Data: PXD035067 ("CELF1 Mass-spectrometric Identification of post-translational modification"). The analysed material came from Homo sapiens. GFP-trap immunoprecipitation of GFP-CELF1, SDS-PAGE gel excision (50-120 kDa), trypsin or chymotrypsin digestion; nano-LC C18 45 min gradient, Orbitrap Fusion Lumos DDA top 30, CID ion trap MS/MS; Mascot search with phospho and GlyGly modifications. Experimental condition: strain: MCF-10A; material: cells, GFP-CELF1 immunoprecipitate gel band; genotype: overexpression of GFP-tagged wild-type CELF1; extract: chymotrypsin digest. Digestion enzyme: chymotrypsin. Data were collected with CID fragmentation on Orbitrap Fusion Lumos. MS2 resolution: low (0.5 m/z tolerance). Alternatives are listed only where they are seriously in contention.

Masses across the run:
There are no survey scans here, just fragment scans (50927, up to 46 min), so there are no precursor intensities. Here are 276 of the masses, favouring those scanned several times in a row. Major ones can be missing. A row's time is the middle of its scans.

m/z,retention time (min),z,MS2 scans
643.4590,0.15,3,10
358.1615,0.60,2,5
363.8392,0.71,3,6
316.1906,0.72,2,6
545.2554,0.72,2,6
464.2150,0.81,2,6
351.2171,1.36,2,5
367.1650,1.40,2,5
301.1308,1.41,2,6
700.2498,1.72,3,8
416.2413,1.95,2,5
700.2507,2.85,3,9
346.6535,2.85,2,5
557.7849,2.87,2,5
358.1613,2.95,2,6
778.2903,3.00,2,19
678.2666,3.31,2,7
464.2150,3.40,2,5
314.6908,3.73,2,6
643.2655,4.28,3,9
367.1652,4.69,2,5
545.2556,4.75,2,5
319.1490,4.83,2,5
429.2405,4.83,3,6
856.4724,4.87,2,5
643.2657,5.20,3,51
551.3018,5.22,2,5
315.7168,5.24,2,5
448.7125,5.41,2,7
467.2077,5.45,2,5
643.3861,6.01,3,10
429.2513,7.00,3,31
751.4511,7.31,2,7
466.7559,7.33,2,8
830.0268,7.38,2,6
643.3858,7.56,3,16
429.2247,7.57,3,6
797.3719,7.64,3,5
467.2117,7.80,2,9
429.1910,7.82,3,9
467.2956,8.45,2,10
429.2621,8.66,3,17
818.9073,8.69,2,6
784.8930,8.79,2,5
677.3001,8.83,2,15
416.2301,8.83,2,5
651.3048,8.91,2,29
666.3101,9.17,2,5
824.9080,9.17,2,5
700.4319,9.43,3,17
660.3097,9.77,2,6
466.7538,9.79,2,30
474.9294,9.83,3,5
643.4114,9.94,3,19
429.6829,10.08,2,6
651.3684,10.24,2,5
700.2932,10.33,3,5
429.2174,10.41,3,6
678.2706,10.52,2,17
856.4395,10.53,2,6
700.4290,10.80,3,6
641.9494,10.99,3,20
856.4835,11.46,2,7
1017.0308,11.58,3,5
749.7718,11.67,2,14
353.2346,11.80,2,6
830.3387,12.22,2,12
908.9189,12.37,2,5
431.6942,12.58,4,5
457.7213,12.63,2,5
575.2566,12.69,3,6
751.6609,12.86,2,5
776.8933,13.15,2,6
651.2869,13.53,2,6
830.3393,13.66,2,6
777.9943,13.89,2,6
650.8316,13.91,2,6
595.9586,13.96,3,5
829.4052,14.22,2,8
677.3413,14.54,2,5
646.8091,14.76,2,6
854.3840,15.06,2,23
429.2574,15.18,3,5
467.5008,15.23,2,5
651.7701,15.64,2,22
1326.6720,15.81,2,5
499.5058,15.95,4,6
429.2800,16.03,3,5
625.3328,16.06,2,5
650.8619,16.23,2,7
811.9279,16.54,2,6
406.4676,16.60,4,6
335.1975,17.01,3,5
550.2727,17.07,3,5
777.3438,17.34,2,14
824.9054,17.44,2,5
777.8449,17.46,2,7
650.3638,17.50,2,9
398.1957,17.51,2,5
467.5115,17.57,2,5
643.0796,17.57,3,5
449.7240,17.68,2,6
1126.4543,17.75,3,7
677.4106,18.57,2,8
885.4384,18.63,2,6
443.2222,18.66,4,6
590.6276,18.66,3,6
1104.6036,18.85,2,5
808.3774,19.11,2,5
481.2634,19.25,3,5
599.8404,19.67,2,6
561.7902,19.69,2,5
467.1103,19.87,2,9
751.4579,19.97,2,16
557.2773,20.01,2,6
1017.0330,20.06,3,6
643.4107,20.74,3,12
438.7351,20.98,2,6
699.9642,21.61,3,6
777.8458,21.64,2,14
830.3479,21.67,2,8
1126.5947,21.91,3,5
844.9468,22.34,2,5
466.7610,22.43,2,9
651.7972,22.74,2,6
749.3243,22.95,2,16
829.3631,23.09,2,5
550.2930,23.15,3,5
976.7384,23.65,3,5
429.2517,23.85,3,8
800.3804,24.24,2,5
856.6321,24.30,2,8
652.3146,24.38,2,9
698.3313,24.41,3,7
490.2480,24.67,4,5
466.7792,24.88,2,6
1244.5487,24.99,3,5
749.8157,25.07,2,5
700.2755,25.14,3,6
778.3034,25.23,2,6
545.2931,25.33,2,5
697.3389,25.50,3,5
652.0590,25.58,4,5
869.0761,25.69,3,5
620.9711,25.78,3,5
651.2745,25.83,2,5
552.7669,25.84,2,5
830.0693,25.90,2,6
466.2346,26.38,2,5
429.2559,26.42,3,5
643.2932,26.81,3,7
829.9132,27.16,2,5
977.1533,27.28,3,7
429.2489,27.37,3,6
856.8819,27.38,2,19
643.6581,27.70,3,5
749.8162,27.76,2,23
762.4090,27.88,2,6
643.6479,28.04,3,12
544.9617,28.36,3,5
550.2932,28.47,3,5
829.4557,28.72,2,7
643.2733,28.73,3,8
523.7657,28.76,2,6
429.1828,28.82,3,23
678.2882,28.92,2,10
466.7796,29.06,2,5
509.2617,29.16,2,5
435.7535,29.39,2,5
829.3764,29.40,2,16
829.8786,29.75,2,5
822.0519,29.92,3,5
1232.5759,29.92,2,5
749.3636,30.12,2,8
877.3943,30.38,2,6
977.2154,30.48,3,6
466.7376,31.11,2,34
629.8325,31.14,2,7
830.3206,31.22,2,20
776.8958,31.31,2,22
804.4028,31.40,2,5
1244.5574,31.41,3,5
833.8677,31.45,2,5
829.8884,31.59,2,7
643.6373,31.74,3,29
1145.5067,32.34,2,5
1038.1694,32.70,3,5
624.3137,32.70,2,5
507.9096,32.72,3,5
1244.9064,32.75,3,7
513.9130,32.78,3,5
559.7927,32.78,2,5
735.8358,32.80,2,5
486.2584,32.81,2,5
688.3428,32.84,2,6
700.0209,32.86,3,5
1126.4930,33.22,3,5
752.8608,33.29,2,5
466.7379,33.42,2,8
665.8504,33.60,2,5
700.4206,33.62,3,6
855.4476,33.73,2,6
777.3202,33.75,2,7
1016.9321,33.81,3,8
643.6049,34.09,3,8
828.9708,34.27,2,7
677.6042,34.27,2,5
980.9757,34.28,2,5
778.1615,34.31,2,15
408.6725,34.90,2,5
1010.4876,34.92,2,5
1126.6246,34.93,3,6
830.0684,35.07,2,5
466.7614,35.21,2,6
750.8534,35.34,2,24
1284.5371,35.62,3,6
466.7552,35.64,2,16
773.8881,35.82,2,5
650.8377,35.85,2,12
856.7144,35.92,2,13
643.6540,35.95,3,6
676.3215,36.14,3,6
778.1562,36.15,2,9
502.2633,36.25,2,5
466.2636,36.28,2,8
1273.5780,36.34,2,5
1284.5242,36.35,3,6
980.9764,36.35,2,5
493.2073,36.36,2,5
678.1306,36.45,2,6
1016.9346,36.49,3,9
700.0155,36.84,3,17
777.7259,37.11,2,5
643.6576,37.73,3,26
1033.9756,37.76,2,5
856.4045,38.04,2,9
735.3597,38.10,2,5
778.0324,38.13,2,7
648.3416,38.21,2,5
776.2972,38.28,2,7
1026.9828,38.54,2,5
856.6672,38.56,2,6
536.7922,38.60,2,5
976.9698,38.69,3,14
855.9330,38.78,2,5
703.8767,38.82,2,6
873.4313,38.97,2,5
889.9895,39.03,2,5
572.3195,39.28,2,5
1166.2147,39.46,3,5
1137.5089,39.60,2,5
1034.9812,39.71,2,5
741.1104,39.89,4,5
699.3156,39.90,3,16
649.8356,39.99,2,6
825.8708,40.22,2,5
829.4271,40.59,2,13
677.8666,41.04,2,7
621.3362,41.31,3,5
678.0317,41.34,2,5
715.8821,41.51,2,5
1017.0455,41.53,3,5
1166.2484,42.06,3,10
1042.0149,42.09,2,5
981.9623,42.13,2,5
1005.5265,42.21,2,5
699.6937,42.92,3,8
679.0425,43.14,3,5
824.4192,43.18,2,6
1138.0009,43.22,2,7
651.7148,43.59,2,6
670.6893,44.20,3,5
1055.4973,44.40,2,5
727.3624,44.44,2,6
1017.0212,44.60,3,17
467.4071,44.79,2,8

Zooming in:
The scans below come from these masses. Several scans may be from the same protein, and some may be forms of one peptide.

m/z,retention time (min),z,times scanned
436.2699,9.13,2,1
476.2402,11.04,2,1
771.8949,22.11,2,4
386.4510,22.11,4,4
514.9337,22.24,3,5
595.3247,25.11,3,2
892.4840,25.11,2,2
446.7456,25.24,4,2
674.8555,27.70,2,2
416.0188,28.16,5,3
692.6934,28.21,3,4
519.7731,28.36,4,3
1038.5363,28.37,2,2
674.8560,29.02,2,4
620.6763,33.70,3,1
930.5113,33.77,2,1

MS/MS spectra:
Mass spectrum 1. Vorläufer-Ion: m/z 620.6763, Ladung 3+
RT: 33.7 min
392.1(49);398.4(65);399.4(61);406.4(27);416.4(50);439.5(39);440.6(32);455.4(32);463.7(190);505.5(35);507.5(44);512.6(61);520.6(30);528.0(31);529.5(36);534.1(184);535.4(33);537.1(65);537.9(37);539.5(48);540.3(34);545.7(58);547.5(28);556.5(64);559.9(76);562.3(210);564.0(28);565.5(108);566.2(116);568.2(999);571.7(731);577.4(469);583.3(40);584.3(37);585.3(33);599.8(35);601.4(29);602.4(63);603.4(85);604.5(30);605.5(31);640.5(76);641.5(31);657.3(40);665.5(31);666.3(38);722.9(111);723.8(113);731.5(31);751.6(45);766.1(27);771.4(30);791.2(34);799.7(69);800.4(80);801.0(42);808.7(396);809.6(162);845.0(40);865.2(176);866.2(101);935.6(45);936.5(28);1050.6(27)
Best hit: RIELKGIDFKEDGNIL
Confidence: 99%
Other contenders: n/a
From: Green fluorescent protein (GFP, P42212, Aequorea victoria)
Assignments: 416.4 -> y4 | 463.7 -> b8^2 | 512.6 -> b4 | 577.4 -> b15^3 | 640.5 -> b5 | 641.5 -> b5 isotope | 808.7 -> b14^2 | 865.2 -> b15^2 | 935.6 -> y8 | 936.5 -> y8 isotope | 1050.6 -> y9

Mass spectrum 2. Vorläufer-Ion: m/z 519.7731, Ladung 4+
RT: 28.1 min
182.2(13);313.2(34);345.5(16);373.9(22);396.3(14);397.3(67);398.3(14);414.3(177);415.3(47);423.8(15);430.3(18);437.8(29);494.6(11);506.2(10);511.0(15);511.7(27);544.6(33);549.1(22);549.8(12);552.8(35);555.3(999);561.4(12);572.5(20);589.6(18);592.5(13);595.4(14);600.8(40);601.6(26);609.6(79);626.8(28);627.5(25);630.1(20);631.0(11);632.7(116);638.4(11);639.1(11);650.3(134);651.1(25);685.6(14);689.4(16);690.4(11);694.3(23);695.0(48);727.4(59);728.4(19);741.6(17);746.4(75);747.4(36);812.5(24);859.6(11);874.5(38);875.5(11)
Best hit: KGIDFKEDGNILGHKLEY
Confidence: 99%
Other contenders: n/a
From: Green fluorescent protein (GFP, P42212, Aequorea victoria)
Assignments: 373.9 -> y6^2 | 397.3 -> b4-NH3 | 398.3 -> b4-NH3 isotope | 414.3 -> b4 | 415.3 -> b4 isotope | 552.8 -> b10^2 | 555.3 -> y14^3 | 609.6 -> b11^2 | 630.1 -> y11^2 | 632.7 -> b17^3 | 650.3 -> y17^3 | 746.4 -> y6 | 747.4 -> y6 isotope

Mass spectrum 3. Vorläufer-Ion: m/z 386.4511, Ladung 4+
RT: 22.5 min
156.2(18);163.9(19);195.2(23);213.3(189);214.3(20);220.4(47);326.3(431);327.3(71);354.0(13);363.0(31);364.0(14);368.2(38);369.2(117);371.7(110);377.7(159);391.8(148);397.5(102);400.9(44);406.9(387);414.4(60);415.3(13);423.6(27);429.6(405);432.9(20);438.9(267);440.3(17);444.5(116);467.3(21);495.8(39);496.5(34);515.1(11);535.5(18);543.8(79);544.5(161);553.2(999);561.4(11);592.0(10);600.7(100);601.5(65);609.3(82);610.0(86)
Compared with scan 2, the neutral mass is about 533.29 Da lighter. Recurring here: scan 2's b4 and b11^2. Moved by the same mass: that scan's y6 to 213.3 (y2 here).
Best hit: KGIDFKEDGNILGH
Confidence: 99%
Other contenders: n/a
From: Green fluorescent protein (GFP, P42212, Aequorea victoria)
Assignments: 213.3 -> y2 | 326.3 -> y3 | 369.2 -> b10^3 | 406.9 -> b11^3 | 414.4 -> b4 | 415.3 -> b4 isotope | 444.5 -> b12^3 | 467.3 -> b8^2 | 495.8 -> b9^2 | 543.8 -> b10-H2O^2 | 553.2 -> y5 | 609.3 -> b11^2

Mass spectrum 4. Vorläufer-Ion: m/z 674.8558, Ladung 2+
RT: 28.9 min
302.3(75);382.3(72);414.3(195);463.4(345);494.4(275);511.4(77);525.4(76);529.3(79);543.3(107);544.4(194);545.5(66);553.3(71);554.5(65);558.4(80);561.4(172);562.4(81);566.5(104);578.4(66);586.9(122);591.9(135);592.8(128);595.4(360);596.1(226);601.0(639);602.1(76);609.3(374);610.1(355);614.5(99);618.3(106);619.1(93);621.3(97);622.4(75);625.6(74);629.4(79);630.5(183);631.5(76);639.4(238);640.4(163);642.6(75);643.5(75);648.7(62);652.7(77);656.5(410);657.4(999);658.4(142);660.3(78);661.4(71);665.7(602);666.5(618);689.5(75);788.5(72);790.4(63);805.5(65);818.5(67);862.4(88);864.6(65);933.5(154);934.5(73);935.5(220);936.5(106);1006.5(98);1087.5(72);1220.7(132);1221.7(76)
Best hit: KGIDFKEDGNIL
Confidence: 99%
Other contenders: n/a
From: Green fluorescent protein (GFP, P42212, Aequorea victoria)
Assignments: 414.3 -> b4 | 543.3 -> b5-H2O | 561.4 -> b5 | 562.4 -> b5 isotope | 609.3 -> b11^2 | 660.3 -> y6 | 665.7 -> prec-H2O^2 | 689.5 -> b6 | 788.5 -> y7 | 790.4 -> a7 | 818.5 -> b7 | 933.5 -> b8 | 934.5 -> b8 isotope | 935.5 -> y8 | 936.5 -> y8 isotope | 1087.5 -> b10-NH3 | 1220.7 -> y11 | 1221.7 -> y11 isotope

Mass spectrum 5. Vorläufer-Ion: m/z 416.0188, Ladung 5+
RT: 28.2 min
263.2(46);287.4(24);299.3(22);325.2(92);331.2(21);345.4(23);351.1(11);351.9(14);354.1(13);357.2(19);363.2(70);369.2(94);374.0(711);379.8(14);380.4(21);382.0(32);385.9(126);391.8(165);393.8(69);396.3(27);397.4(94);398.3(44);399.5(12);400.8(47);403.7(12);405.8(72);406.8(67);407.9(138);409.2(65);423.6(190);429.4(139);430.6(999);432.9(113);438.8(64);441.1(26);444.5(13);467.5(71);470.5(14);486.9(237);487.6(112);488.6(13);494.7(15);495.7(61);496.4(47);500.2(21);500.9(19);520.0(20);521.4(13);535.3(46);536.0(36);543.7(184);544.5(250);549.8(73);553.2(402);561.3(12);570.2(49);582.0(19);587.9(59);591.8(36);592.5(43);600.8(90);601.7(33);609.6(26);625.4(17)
Best hit: KGIDFKEDGNILGHKLEY
Confidence: 90%
Other contenders: n/a
From: Green fluorescent protein (GFP, P42212, Aequorea victoria)
Assignments: 299.3 -> b3 | 374.0 -> y6^2 | 430.6 -> y7^2 | 486.9 -> b9-H2O^2 or y8^2 | 543.7 -> y9^2 or b10-H2O^2 | 553.2 -> b10^2

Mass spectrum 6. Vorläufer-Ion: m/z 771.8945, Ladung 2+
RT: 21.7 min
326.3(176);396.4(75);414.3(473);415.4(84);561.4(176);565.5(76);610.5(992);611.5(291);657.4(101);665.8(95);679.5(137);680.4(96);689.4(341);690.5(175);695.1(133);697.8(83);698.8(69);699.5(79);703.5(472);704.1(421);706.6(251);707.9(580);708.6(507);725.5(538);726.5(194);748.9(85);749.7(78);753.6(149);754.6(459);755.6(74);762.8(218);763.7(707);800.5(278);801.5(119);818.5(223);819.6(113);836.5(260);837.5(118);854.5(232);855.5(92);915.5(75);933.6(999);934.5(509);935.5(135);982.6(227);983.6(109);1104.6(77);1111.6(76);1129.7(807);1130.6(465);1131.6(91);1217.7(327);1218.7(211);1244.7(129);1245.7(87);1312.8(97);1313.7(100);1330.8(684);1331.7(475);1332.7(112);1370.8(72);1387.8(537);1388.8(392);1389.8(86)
Relative to scan 4, this peptide measures about 194.08 Da heavier. The peaks in common include that scan's b4, b5, b6, b7 and b8. Shifted by that mass: that scan's y6 to 854.5 (y8 here), y7 to 982.6 (y9 here), y8 to 1129.7 (y10 here).
Best hit: KGIDFKEDGNILGH
Confidence: 99%
Other contenders: n/a
From: Green fluorescent protein (GFP, P42212, Aequorea victoria)
Assignments: 326.3 -> y3 | 396.4 -> b4-H2O | 414.3 -> b4 | 415.4 -> b4 isotope | 561.4 -> b5 | 565.5 -> y10^2 | 610.5 -> y6 | 611.5 -> y6 isotope | 679.5 -> y12^2 | 689.4 -> b6 | 690.5 -> b6 isotope | 707.9 -> y13^2 | 725.5 -> y7 | 726.5 -> y7 isotope | 762.8 -> prec-H2O^2 | 800.5 -> b7-H2O | 818.5 -> b7 | 819.6 -> b7 isotope | 836.5 -> y8-H2O | 837.5 -> y8-H2O isotope | 854.5 -> y8 | 855.5 -> y8 isotope | 915.5 -> b8-H2O | 933.6 -> b8 | 934.5 -> b8 isotope | 982.6 -> y9 | 983.6 -> y9 isotope | 1104.6 -> b10 | 1111.6 -> y10-H2O | 1129.7 -> y10 | 1130.6 -> y10 isotope | 1217.7 -> b11 | 1218.7 -> b11 isotope | 1244.7 -> y11 | 1245.7 -> y11 isotope | 1312.8 -> b12-H2O | 1313.7 -> b12-NH3 | 1330.8 -> b12 | 1331.7 -> b12 isotope | 1370.8 -> b13-NH3 | 1387.8 -> b13 | 1388.8 -> b13 isotope

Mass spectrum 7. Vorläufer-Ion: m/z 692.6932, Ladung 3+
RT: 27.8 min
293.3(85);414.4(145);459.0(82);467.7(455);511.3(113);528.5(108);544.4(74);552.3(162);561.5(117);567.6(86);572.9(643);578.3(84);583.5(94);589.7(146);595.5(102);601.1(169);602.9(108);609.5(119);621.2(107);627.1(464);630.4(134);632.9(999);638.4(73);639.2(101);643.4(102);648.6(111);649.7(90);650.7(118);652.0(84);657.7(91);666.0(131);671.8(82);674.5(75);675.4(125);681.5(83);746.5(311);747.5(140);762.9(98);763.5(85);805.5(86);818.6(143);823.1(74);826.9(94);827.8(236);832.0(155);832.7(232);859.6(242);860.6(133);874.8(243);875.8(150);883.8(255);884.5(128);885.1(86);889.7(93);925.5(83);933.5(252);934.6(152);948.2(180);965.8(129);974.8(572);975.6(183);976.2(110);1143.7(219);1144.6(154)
Compared with scan 3, this peptide measures about 533.28 Da heavier. Shared peaks include scan 3's b8^2 and b11^2. Moved by the same mass: that scan's y2 to 746.5 (y6 here), y3 to 859.6 (y7 here).
Best hit: KGIDFKEDGNILGHKLEY
Confidence: 99%
Other contenders: n/a
From: Green fluorescent protein (GFP, P42212, Aequorea victoria)
Assignments: 467.7 -> b8^2 | 552.3 -> y4 | 561.5 -> b5 | 609.5 -> b11^2 | 666.0 -> b12^2 | 746.5 -> y6 | 747.5 -> y6 isotope | 818.6 -> b7 | 823.1 -> y14-H2O^2 | 832.0 -> y14^2 | 859.6 -> y7 | 860.6 -> y7 isotope | 883.8 -> b16^2 | 889.7 -> y15^2 | 933.5 -> b8 | 934.6 -> b8 isotope | 948.2 -> b17^2 | 974.8 -> y17^2 | 1143.7 -> y10 | 1144.6 -> y10 isotope

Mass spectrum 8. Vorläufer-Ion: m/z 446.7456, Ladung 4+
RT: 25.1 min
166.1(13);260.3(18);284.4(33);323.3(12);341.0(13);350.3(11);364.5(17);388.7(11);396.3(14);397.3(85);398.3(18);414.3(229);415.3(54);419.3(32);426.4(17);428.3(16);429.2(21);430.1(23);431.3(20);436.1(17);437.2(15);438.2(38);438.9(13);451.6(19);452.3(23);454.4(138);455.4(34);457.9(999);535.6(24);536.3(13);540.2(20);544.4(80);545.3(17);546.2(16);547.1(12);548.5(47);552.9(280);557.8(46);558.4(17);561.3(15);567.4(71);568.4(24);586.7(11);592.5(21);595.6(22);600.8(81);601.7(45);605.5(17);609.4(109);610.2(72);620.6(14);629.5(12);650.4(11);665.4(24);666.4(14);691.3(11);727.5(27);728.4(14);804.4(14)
Compared with scan 3, this peptide measures about 241.18 Da heavier. Shared peaks include scan 3's b4 and b11^2. Moved by the same mass: that scan's y2 to 454.4 (y4 here), y3 to 567.4 (y5 here).
Best hit: KGIDFKEDGNILGHKL
Confidence: 99%
Other contenders: n/a
From: Green fluorescent protein (GFP, P42212, Aequorea victoria)
Assignments: 284.4 -> y5^2 | 397.3 -> y3 | 398.3 -> y3 isotope | 414.3 -> b4 | 415.3 -> b4 isotope | 454.4 -> y4 | 455.4 -> y4 isotope | 457.9 -> y12^3 | 548.5 -> y10^2 | 552.9 -> b10^2 or y15^3 | 567.4 -> y5 | 568.4 -> y5 isotope | 600.8 -> b11-H2O^2 or b11-NH3^2 | 609.4 -> b11^2

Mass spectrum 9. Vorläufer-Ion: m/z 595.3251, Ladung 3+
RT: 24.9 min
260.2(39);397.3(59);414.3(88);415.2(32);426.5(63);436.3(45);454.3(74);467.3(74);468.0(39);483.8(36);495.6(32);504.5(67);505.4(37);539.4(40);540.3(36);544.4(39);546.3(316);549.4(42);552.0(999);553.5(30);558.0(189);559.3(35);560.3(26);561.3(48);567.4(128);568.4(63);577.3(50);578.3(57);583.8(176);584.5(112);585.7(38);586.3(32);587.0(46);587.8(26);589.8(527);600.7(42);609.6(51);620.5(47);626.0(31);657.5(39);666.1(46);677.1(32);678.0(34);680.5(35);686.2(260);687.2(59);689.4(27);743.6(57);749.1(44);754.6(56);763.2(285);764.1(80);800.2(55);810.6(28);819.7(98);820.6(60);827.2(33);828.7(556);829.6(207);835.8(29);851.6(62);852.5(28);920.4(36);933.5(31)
Same neutral mass as scan 8, at another charge and at about the same time. The peaks in common include scan 8's b4, y3, y4 and y5.
Best hit: KGIDFKEDGNILGHKL
Confidence: 99%
Other contenders: n/a
From: Green fluorescent protein (GFP, P42212, Aequorea victoria)
Assignments: 260.2 -> y2 | 397.3 -> y3 | 414.3 -> b4 | 415.2 -> b4 isotope | 436.3 -> y4-H2O | 454.3 -> y4 | 467.3 -> b8^2 | 483.8 -> y9^2 | 549.4 -> y5-H2O | 561.3 -> b5 | 567.4 -> y5 | 568.4 -> y5 isotope | 680.5 -> y6 | 686.2 -> y12^2 | 689.4 -> b6 | 763.2 -> b14^2 | 819.7 -> y15-H2O^2 | 828.7 -> y15^2 | 851.6 -> y8 | 852.5 -> y8 isotope | 933.5 -> b8

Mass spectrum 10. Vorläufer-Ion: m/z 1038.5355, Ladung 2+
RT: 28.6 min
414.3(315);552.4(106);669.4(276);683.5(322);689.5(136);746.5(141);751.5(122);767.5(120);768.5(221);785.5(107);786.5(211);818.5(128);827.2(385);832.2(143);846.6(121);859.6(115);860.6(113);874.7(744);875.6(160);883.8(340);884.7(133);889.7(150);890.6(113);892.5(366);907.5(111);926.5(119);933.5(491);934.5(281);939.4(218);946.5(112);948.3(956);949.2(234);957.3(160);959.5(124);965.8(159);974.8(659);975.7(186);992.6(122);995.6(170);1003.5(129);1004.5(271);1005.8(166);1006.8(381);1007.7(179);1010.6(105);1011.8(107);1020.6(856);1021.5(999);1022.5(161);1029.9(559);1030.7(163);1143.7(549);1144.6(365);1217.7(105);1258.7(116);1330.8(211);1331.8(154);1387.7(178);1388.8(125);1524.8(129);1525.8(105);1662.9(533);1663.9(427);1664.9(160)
The same neutral mass as scan 7, in a different charge state. Shared peaks include scan 7's b17^2, y4, y6, y7, y10, y14^2, y15^2 and y17^2.
Best hit: KGIDFKEDGNILGHKLEY
Confidence: 99%
Other contenders: n/a
From: Green fluorescent protein (GFP, P42212, Aequorea victoria)
Assignments: 414.3 -> b4 | 552.4 -> y4 | 689.5 -> b6 or y5 | 746.5 -> y6 | 818.5 -> b7 | 827.2 -> b15^2 | 832.2 -> y14^2 | 859.6 -> y7 | 883.8 -> b16^2 | 889.7 -> y15^2 | 933.5 -> b8 | 934.5 -> b8 isotope | 948.3 -> b17^2 | 974.8 -> y17^2 | 1029.9 -> prec-H2O^2 | 1143.7 -> y10 | 1144.6 -> y10 isotope | 1217.7 -> b11 | 1258.7 -> y11 | 1330.8 -> b12 | 1331.8 -> b12 isotope | 1387.7 -> y12 or b13 | 1524.8 -> b14 | 1525.8 -> b14 isotope | 1662.9 -> y14 | 1663.9 -> y14 isotope

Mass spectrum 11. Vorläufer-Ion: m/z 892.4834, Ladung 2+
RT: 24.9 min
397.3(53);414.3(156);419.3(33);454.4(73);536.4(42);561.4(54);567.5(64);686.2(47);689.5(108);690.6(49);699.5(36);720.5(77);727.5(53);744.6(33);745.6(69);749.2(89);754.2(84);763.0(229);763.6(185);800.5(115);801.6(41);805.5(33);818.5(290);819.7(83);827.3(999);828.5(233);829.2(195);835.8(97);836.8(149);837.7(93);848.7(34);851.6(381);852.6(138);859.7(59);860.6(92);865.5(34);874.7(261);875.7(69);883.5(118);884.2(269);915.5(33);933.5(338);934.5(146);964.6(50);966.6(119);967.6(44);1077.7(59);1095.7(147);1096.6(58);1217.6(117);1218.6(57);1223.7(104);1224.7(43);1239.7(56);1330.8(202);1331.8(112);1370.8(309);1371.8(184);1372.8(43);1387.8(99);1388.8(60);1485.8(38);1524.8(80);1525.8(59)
The same neutral mass as scan 8, at another charge and at about the same time. Recurring here: that scan's b4, y4 and y5.
Best hit: KGIDFKEDGNILGHKL
Confidence: 99%
Other contenders: n/a
From: Green fluorescent protein (GFP, P42212, Aequorea victoria)
Assignments: 414.3 -> b4 | 454.4 -> y4 | 561.4 -> b5 | 567.5 -> y5 | 689.5 -> b6 | 690.6 -> b6 isotope | 763.0 -> b14^2 | 800.5 -> b7-H2O | 818.5 -> b7 | 827.3 -> b15^2 | 851.6 -> y8 | 852.6 -> y8 isotope | 883.5 -> prec-H2O^2 | 915.5 -> b8-H2O | 933.5 -> b8 | 934.5 -> b8 isotope | 966.6 -> y9 | 967.6 -> y9 isotope | 1077.7 -> y10-H2O | 1095.7 -> y10 | 1096.6 -> y10 isotope | 1217.6 -> b11 | 1218.6 -> b11 isotope | 1223.7 -> y11 | 1224.7 -> y11 isotope | 1330.8 -> b12 | 1331.8 -> b12 isotope | 1370.8 -> y12 | 1371.8 -> y12 isotope | 1387.8 -> b13 | 1388.8 -> b13 isotope | 1485.8 -> y13 | 1524.8 -> b14 | 1525.8 -> b14 isotope

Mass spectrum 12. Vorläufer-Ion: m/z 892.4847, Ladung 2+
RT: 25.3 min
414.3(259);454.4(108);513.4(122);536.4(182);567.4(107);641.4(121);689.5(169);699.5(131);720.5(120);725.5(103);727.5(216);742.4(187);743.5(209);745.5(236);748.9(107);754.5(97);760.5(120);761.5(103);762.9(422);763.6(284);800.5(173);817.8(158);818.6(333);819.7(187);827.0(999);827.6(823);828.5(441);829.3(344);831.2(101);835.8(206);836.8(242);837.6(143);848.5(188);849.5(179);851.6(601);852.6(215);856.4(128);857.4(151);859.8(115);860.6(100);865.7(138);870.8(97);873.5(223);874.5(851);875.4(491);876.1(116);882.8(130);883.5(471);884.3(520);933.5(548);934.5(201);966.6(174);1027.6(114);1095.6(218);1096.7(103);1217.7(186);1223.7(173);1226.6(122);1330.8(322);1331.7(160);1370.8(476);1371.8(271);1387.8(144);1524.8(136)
The same neutral mass as scan 9, in a different charge state and at about the same time. The peaks in common include that scan's b4, b6, b8, b14^2, y4, y5 and y8.
Best hit: KGIDFKEDGNILGHKL
Confidence: 99%
Other contenders: n/a
From: Green fluorescent protein (GFP, P42212, Aequorea victoria)
Assignments: 414.3 -> b4 | 454.4 -> y4 | 567.4 -> y5 | 689.5 -> b6 | 743.5 -> y13^2 | 762.9 -> b14^2 | 800.5 -> b7-H2O | 818.6 -> b7 | 819.7 -> b7 isotope | 827.0 -> b15^2 | 851.6 -> y8 | 852.6 -> y8 isotope | 883.5 -> prec-H2O^2 | 933.5 -> b8 | 934.5 -> b8 isotope | 966.6 -> y9 | 1095.6 -> y10 | 1096.7 -> y10 isotope | 1217.7 -> b11 | 1223.7 -> y11 | 1330.8 -> b12 | 1331.7 -> b12 isotope | 1370.8 -> y12 | 1371.8 -> y12 isotope | 1387.8 -> b13 | 1524.8 -> b14

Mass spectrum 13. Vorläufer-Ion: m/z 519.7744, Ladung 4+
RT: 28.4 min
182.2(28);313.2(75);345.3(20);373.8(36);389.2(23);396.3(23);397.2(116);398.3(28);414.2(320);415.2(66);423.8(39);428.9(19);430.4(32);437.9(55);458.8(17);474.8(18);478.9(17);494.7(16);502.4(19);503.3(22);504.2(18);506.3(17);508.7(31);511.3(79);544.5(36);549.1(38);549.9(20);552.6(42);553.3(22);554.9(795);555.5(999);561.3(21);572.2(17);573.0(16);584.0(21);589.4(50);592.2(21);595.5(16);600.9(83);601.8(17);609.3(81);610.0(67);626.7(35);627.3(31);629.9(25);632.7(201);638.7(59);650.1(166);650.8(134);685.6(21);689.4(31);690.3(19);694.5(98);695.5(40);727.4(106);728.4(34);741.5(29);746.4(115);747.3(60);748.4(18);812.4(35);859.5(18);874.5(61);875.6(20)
Same precursor as scan 2 and at about the same time. Shared peaks include scan 2's b4, b11^2, b17^3, y6, y11^2, y14^3 and y17^3.
Best hit: KGIDFKEDGNILGHKLEY
Confidence: 99%
Other contenders: n/a
From: Green fluorescent protein (GFP, P42212, Aequorea victoria)
Assignments: 182.2 -> y1 | 396.3 -> b4-H2O | 397.2 -> b4-NH3 | 398.3 -> b4-NH3 isotope | 414.2 -> b4 | 415.2 -> b4 isotope | 554.9 -> y14^3 | 561.3 -> b5 | 609.3 -> b11^2 | 629.9 -> y11^2 | 632.7 -> b17^3 | 650.1 -> y17^3 | 694.5 -> y12^2 or b13^2 | 746.4 -> y6 | 747.3 -> y6 isotope

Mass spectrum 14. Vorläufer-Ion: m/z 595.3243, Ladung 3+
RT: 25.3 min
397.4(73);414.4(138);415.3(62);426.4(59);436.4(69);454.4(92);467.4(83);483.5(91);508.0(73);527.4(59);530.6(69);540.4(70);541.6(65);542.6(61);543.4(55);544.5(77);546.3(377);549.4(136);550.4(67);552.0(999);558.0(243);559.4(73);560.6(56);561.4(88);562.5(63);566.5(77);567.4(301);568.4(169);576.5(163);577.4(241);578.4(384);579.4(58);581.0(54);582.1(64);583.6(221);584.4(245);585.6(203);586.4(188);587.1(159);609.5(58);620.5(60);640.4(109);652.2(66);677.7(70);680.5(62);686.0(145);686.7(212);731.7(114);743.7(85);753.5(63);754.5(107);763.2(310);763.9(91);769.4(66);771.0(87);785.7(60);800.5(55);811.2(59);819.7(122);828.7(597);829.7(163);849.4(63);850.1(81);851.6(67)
Same neutral mass as scan 11, in a different charge state and at about the same time. The peaks in common include that scan's b4, b5, b14^2, y4, y5 and y8.
Best hit: KGIDFKEDGNILGHKL
Confidence: 99%
Other contenders: n/a
From: Green fluorescent protein (GFP, P42212, Aequorea victoria)
Assignments: 414.4 -> b4 | 426.4 -> y8^2 | 454.4 -> y4 | 467.4 -> b8^2 | 549.4 -> y5-H2O | 552.0 -> b15^3 | 561.4 -> b5 | 567.4 -> y5 | 680.5 -> y6 | 743.7 -> y13^2 | 763.2 -> b14^2 | 828.7 -> y15^2 | 851.6 -> y8

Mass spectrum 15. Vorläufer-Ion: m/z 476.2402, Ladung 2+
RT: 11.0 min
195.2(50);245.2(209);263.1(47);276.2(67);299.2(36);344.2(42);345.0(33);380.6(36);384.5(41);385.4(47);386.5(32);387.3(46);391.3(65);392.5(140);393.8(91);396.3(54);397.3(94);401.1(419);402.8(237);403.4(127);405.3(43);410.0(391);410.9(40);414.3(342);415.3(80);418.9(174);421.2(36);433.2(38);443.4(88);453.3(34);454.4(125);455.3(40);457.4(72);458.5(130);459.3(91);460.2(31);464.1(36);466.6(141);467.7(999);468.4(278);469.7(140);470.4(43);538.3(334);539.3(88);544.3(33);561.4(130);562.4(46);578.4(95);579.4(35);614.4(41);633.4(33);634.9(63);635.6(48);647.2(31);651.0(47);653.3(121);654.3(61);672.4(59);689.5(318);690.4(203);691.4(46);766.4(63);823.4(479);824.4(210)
Relative to scan 4, this peptide measures about 397.23 Da lighter. Shared peaks include that scan's b4, b5 and b6. Shifted by that mass: that scan's y6 to 263.1 (y2 here), y7 to 391.3 (y3 here), y8 to 538.3 (y4 here), y11 to 823.4 (y7 here).
Best hit: KGIDFKED
Confidence: 99%
Other contenders: n/a
From: Green fluorescent protein (GFP, P42212, Aequorea victoria)
Assignments: 245.2 -> y2-H2O | 263.1 -> y2 | 299.2 -> b3 | 391.3 -> y3 | 396.3 -> b4-H2O | 397.3 -> b4-NH3 | 403.4 -> y7-H2O^2 | 410.0 -> b7^2 | 414.3 -> b4 | 415.3 -> b4 isotope | 467.7 -> prec-H2O^2 | 538.3 -> y4 | 539.3 -> y4 isotope | 544.3 -> b5-NH3 | 561.4 -> b5 | 562.4 -> b5 isotope | 653.3 -> y5 | 654.3 -> y5 isotope | 672.4 -> b6-NH3 | 689.5 -> b6 | 766.4 -> y6 | 823.4 -> y7 | 824.4 -> y7 isotope

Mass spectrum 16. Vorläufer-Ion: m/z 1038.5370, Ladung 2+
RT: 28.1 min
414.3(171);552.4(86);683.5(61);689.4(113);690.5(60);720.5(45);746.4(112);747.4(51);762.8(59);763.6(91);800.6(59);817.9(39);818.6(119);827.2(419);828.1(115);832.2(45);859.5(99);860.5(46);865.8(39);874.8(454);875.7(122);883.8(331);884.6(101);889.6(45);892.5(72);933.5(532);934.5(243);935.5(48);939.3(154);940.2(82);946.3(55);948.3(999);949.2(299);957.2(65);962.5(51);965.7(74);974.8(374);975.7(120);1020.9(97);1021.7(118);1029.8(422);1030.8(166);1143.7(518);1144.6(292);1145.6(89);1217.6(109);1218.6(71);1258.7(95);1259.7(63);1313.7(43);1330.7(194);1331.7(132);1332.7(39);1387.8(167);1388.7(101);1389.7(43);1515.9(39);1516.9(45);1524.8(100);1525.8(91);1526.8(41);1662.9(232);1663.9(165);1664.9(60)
Same neutral mass as scan 7, in a different charge state and at about the same time. The peaks in common include that scan's b17^2, y4, y6, y7, y10, y14^2, y15^2 and y17^2.
Best hit: KGIDFKEDGNILGHKLEY
Confidence: 99%
Other contenders: n/a
From: Green fluorescent protein (GFP, P42212, Aequorea victoria)
Assignments: 414.3 -> b4 | 552.4 -> y4 | 689.4 -> y5 or b6 | 746.4 -> y6 | 747.4 -> y6 isotope | 800.6 -> b7-H2O | 827.2 -> b15^2 | 832.2 -> y14^2 | 859.5 -> y7 | 860.5 -> y7 isotope | 883.8 -> b16^2 | 889.6 -> y15^2 | 933.5 -> b8 | 934.5 -> b8 isotope | 946.3 -> y16^2 | 948.3 -> b17^2 | 962.5 -> a9 | 965.7 -> y17-H2O^2 | 974.8 -> y17^2 | 1029.8 -> prec-H2O^2 | 1143.7 -> y10 | 1144.6 -> y10 isotope | 1217.6 -> b11 | 1218.6 -> b11 isotope | 1258.7 -> y11 | 1259.7 -> y11 isotope | 1313.7 -> b12-NH3 | 1330.7 -> b12 | 1331.7 -> b12 isotope | 1387.8 -> y12 or b13 | 1515.9 -> y13 | 1516.9 -> y13 isotope | 1524.8 -> b14 | 1525.8 -> b14 isotope | 1662.9 -> y14 | 1663.9 -> y14 isotope

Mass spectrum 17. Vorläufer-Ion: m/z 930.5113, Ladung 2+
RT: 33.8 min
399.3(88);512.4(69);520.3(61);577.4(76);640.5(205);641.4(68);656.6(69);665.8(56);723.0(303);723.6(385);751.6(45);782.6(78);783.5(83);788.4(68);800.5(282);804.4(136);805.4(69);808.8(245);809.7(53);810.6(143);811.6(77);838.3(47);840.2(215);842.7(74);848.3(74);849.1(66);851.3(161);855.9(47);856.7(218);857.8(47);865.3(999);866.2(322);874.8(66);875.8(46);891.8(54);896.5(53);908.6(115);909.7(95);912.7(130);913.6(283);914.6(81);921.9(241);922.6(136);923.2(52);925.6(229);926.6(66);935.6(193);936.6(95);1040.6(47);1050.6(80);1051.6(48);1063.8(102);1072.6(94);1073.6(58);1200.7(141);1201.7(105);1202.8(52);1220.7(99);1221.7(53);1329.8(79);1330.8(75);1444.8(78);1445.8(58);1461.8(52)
Same neutral mass as scan 1, in a different charge state and at about the same time. Recurring here: scan 1's b4, b5, b14^2, b15^2, y8 and y9.
Best hit: RIELKGIDFKEDGNIL
Confidence: 99%
Other contenders: n/a
From: Green fluorescent protein (GFP, P42212, Aequorea victoria)
Assignments: 399.3 -> b3 | 512.4 -> b4 | 640.5 -> b5 | 641.4 -> b5 isotope | 723.0 -> b12^2 | 782.6 -> a7 | 788.4 -> y7 | 808.8 -> b14^2 | 810.6 -> b7 | 811.6 -> b7 isotope | 865.3 -> b15^2 | 908.6 -> b8-NH3 | 925.6 -> b8 | 926.6 -> b8 isotope | 935.6 -> y8 | 936.6 -> y8 isotope | 1050.6 -> y9 | 1051.6 -> y9 isotope | 1072.6 -> b9 | 1073.6 -> b9 isotope | 1200.7 -> b10 | 1201.7 -> b10 isotope | 1220.7 -> y11 | 1221.7 -> y11 isotope | 1329.8 -> b11 | 1461.8 -> y13

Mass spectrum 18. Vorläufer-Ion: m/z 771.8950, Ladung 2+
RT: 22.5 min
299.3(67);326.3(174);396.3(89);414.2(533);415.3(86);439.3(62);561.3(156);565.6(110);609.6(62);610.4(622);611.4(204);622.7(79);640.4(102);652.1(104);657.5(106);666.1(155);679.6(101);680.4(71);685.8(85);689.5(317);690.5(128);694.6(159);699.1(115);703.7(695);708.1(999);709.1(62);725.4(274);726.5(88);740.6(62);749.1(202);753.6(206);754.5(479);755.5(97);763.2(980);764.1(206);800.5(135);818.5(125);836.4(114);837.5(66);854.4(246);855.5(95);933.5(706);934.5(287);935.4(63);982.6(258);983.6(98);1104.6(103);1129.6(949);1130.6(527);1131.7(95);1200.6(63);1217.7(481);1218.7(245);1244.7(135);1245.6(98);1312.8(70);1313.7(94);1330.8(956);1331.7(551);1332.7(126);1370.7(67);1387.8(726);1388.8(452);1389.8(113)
The same neutral mass as scan 3, at another charge and at about the same time. The peaks in common include scan 3's b4, b11^2 and y3.
Best hit: KGIDFKEDGNILGH
Confidence: 99%
Other contenders: n/a
From: Green fluorescent protein (GFP, P42212, Aequorea victoria)
Assignments: 299.3 -> b3 | 326.3 -> y3 | 396.3 -> b4-H2O | 414.2 -> b4 | 415.3 -> b4 isotope | 439.3 -> y4 | 561.3 -> b5 | 565.6 -> y10^2 | 609.6 -> b11^2 | 610.4 -> y6 | 611.4 -> y6 isotope | 622.7 -> y11^2 | 666.1 -> b12^2 | 679.6 -> y12^2 | 689.5 -> b6 | 690.5 -> b6 isotope | 694.6 -> b13^2 | 699.1 -> y13-H2O^2 | 708.1 -> y13^2 | 725.4 -> y7 | 726.5 -> y7 isotope | 763.2 -> prec-H2O^2 | 800.5 -> b7-H2O | 818.5 -> b7 | 836.4 -> y8-H2O | 854.4 -> y8 | 855.5 -> y8 isotope | 933.5 -> b8 | 934.5 -> b8 isotope | 982.6 -> y9 | 983.6 -> y9 isotope | 1104.6 -> b10 | 1129.6 -> y10 | 1130.6 -> y10 isotope | 1200.6 -> b11-NH3 | 1217.7 -> b11 | 1218.7 -> b11 isotope | 1244.7 -> y11 | 1245.6 -> y11 isotope | 1312.8 -> b12-H2O | 1313.7 -> b12-NH3 | 1330.8 -> b12 | 1331.7 -> b12 isotope | 1370.7 -> b13-NH3 | 1387.8 -> b13 | 1388.8 -> b13 isotope

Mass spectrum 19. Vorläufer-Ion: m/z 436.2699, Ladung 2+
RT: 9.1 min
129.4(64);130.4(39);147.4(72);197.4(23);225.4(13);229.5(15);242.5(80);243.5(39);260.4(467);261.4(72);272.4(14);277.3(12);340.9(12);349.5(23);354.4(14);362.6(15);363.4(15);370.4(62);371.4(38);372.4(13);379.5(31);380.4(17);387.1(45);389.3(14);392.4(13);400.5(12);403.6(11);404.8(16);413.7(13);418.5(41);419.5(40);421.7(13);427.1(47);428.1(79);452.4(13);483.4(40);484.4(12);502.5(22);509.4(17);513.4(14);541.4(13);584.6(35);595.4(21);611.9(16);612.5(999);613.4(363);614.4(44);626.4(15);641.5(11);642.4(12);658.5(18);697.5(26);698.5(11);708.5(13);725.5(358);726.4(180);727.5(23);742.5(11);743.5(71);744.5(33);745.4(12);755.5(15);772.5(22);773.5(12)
Best hit: VNRIELK
Confidence: 99%
Other contenders: n/a
From: Green fluorescent protein (GFP, P42212, Aequorea victoria)
Assignments: 147.4 -> y1 | 260.4 -> y2 | 370.4 -> b3 | 387.1 -> y6^2 | 483.4 -> b4 | 502.5 -> y4 | 584.6 -> a5 | 595.4 -> b5-NH3 | 612.5 -> b5 | 613.4 -> b5 isotope | 697.5 -> a6 | 725.5 -> b6 | 726.4 -> b6 isotope | 772.5 -> y6 | 773.5 -> y6 isotope

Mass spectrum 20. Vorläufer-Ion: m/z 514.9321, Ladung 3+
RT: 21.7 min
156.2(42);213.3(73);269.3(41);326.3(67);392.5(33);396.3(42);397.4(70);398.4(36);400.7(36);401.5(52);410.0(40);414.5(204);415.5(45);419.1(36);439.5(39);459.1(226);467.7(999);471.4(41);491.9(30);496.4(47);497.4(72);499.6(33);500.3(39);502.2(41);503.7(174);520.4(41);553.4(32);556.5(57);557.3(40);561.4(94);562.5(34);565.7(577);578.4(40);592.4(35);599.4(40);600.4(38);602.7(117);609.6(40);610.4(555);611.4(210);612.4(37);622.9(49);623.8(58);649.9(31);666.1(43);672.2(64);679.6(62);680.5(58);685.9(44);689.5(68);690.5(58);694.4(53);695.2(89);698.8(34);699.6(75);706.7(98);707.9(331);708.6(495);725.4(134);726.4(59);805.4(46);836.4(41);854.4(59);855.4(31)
The same neutral mass as scan 6, in a different charge state and at about the same time. The peaks in common include scan 6's b6, y3, y6, y7, y8, y10^2, y12^2 and y13^2.
Best hit: KGIDFKEDGNILGH
Confidence: 99%
Other contenders: n/a
From: Green fluorescent protein (GFP, P42212, Aequorea victoria)
Assignments: 156.2 -> y1 | 213.3 -> y2 | 326.3 -> y3 | 414.5 -> b4 | 415.5 -> b4 isotope | 439.5 -> y4 | 491.9 -> y9^2 | 553.4 -> y5 | 561.4 -> b5 | 562.5 -> b5 isotope | 565.7 -> y10^2 | 610.4 -> y6 | 611.4 -> y6 isotope | 622.9 -> y11^2 | 679.6 -> y12^2 | 689.5 -> b6 | 707.9 -> y13^2 | 725.4 -> y7 | 726.4 -> y7 isotope | 854.4 -> y8 | 855.4 -> y8 isotope

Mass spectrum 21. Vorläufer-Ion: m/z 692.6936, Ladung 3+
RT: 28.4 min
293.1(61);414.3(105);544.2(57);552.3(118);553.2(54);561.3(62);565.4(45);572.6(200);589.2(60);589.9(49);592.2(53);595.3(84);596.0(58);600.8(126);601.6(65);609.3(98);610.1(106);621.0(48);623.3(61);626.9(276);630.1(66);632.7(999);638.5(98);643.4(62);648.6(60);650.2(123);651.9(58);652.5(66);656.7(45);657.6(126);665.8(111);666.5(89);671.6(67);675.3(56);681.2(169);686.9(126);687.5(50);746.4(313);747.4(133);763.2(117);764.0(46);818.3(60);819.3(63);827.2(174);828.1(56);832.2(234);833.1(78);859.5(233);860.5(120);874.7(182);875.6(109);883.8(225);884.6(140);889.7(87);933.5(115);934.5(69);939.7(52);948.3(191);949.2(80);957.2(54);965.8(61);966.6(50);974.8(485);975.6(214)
Same neutral mass as scan 16, in a different charge state and at about the same time. Shared peaks include that scan's b16^2, b17^2, y4, y6, y7, y14^2, y15^2 and y17^2.
Best hit: KGIDFKEDGNILGHKLEY
Confidence: 99%
Other contenders: n/a
From: Green fluorescent protein (GFP, P42212, Aequorea victoria)
Assignments: 293.1 -> y2-H2O | 414.3 -> b4 | 552.3 -> y4 | 553.2 -> y4 isotope | 561.3 -> b5 | 572.6 -> y10^2 | 609.3 -> b11^2 | 630.1 -> y11^2 | 632.7 -> b17^3 | 650.2 -> y17^3 | 665.8 -> b12^2 | 686.9 -> prec-H2O^3 | 746.4 -> y6 | 747.4 -> y6 isotope | 763.2 -> b14^2 | 827.2 -> b15^2 | 832.2 -> y14^2 | 859.5 -> y7 | 860.5 -> y7 isotope | 874.7 -> b16-H2O^2 | 883.8 -> b16^2 | 889.7 -> y15^2 | 933.5 -> b8 | 934.5 -> b8 isotope | 948.3 -> b17^2 | 974.8 -> y17^2

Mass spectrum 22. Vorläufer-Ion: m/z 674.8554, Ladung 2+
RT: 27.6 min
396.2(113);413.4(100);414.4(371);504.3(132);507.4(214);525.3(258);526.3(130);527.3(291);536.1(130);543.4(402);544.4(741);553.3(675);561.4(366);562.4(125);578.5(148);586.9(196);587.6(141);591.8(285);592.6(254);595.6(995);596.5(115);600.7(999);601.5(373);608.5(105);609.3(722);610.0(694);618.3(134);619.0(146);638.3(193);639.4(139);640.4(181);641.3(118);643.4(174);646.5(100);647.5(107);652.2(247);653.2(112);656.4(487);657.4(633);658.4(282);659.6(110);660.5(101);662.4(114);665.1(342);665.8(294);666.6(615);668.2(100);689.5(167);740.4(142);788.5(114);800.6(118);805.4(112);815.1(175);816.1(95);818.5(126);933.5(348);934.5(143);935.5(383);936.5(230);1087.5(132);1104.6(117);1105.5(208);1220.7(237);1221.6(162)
The same precursor as scan 4. The peaks in common include scan 4's b5, b6, b7, b8, b11^2, y7, y8 and y11.
Best hit: KGIDFKEDGNIL
Confidence: 99%
Other contenders: n/a
From: Green fluorescent protein (GFP, P42212, Aequorea victoria)
Assignments: 396.2 -> b4-H2O | 414.4 -> b4 | 543.4 -> b5-H2O | 561.4 -> b5 | 562.4 -> b5 isotope | 609.3 -> b11^2 | 643.4 -> y6-NH3 | 689.5 -> b6 | 788.5 -> y7 | 818.5 -> b7 | 933.5 -> b8 | 934.5 -> b8 isotope | 935.5 -> y8 | 936.5 -> y8 isotope | 1087.5 -> b10-NH3 | 1104.6 -> b10 | 1220.7 -> y11 | 1221.6 -> y11 isotope

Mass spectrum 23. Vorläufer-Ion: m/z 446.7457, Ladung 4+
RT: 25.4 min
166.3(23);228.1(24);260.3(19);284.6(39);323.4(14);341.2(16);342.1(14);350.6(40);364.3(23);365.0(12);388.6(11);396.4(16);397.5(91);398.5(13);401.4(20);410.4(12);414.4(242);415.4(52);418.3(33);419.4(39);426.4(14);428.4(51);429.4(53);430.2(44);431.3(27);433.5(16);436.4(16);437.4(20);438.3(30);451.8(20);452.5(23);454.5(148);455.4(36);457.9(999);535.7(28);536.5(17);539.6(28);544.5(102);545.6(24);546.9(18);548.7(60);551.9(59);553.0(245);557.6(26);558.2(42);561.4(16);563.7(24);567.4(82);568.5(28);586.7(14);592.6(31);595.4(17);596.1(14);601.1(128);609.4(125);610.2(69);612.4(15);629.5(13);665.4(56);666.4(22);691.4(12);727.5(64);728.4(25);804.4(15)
Same neutral mass as scan 9, in a different charge state and at about the same time. The peaks in common include that scan's b4, y3, y4 and y5.
Best hit: KGIDFKEDGNILGHKL
Confidence: 99%
Other contenders: n/a
From: Green fluorescent protein (GFP, P42212, Aequorea victoria)
Assignments: 397.5 -> y3 | 398.5 -> y3 isotope | 414.4 -> b4 | 415.4 -> b4 isotope | 454.5 -> y4 | 455.4 -> y4 isotope | 457.9 -> y12^3 | 553.0 -> b10^2 or y15^3 | 567.4 -> y5 | 568.5 -> y5 isotope | 609.4 -> b11^2

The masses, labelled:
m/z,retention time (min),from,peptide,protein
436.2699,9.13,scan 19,VNRIELK,GFP
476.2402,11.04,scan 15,KGIDFKED,GFP
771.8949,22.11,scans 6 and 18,KGIDFKEDGNILGH,GFP
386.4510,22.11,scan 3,KGIDFKEDGNILGH,GFP
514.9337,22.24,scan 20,KGIDFKEDGNILGH,GFP
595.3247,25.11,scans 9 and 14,KGIDFKEDGNILGHKL,GFP
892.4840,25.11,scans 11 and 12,KGIDFKEDGNILGHKL,GFP
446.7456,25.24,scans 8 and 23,KGIDFKEDGNILGHKL,GFP
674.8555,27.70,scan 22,KGIDFKEDGNIL,GFP
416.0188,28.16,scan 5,KGIDFKEDGNILGHKLEY,GFP
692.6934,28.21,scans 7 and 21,KGIDFKEDGNILGHKLEY,GFP
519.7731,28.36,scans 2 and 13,KGIDFKEDGNILGHKLEY,GFP
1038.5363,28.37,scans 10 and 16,KGIDFKEDGNILGHKLEY,GFP
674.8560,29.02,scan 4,KGIDFKEDGNIL,GFP
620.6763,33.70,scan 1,RIELKGIDFKEDGNIL,GFP
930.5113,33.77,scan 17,RIELKGIDFKEDGNIL,GFP

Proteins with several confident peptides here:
- Scans 1, 2, 3, 4, 5, 6, 7, 8, 9, 10, 11, 12, 13, 14, 15, 16, 17, 18, 19, 20, 21, 22 and 23: 7 peptides of Green fluorescent protein (GFP, P42212, Aequorea victoria). These scans cover residues 120-143 of its 238 residues.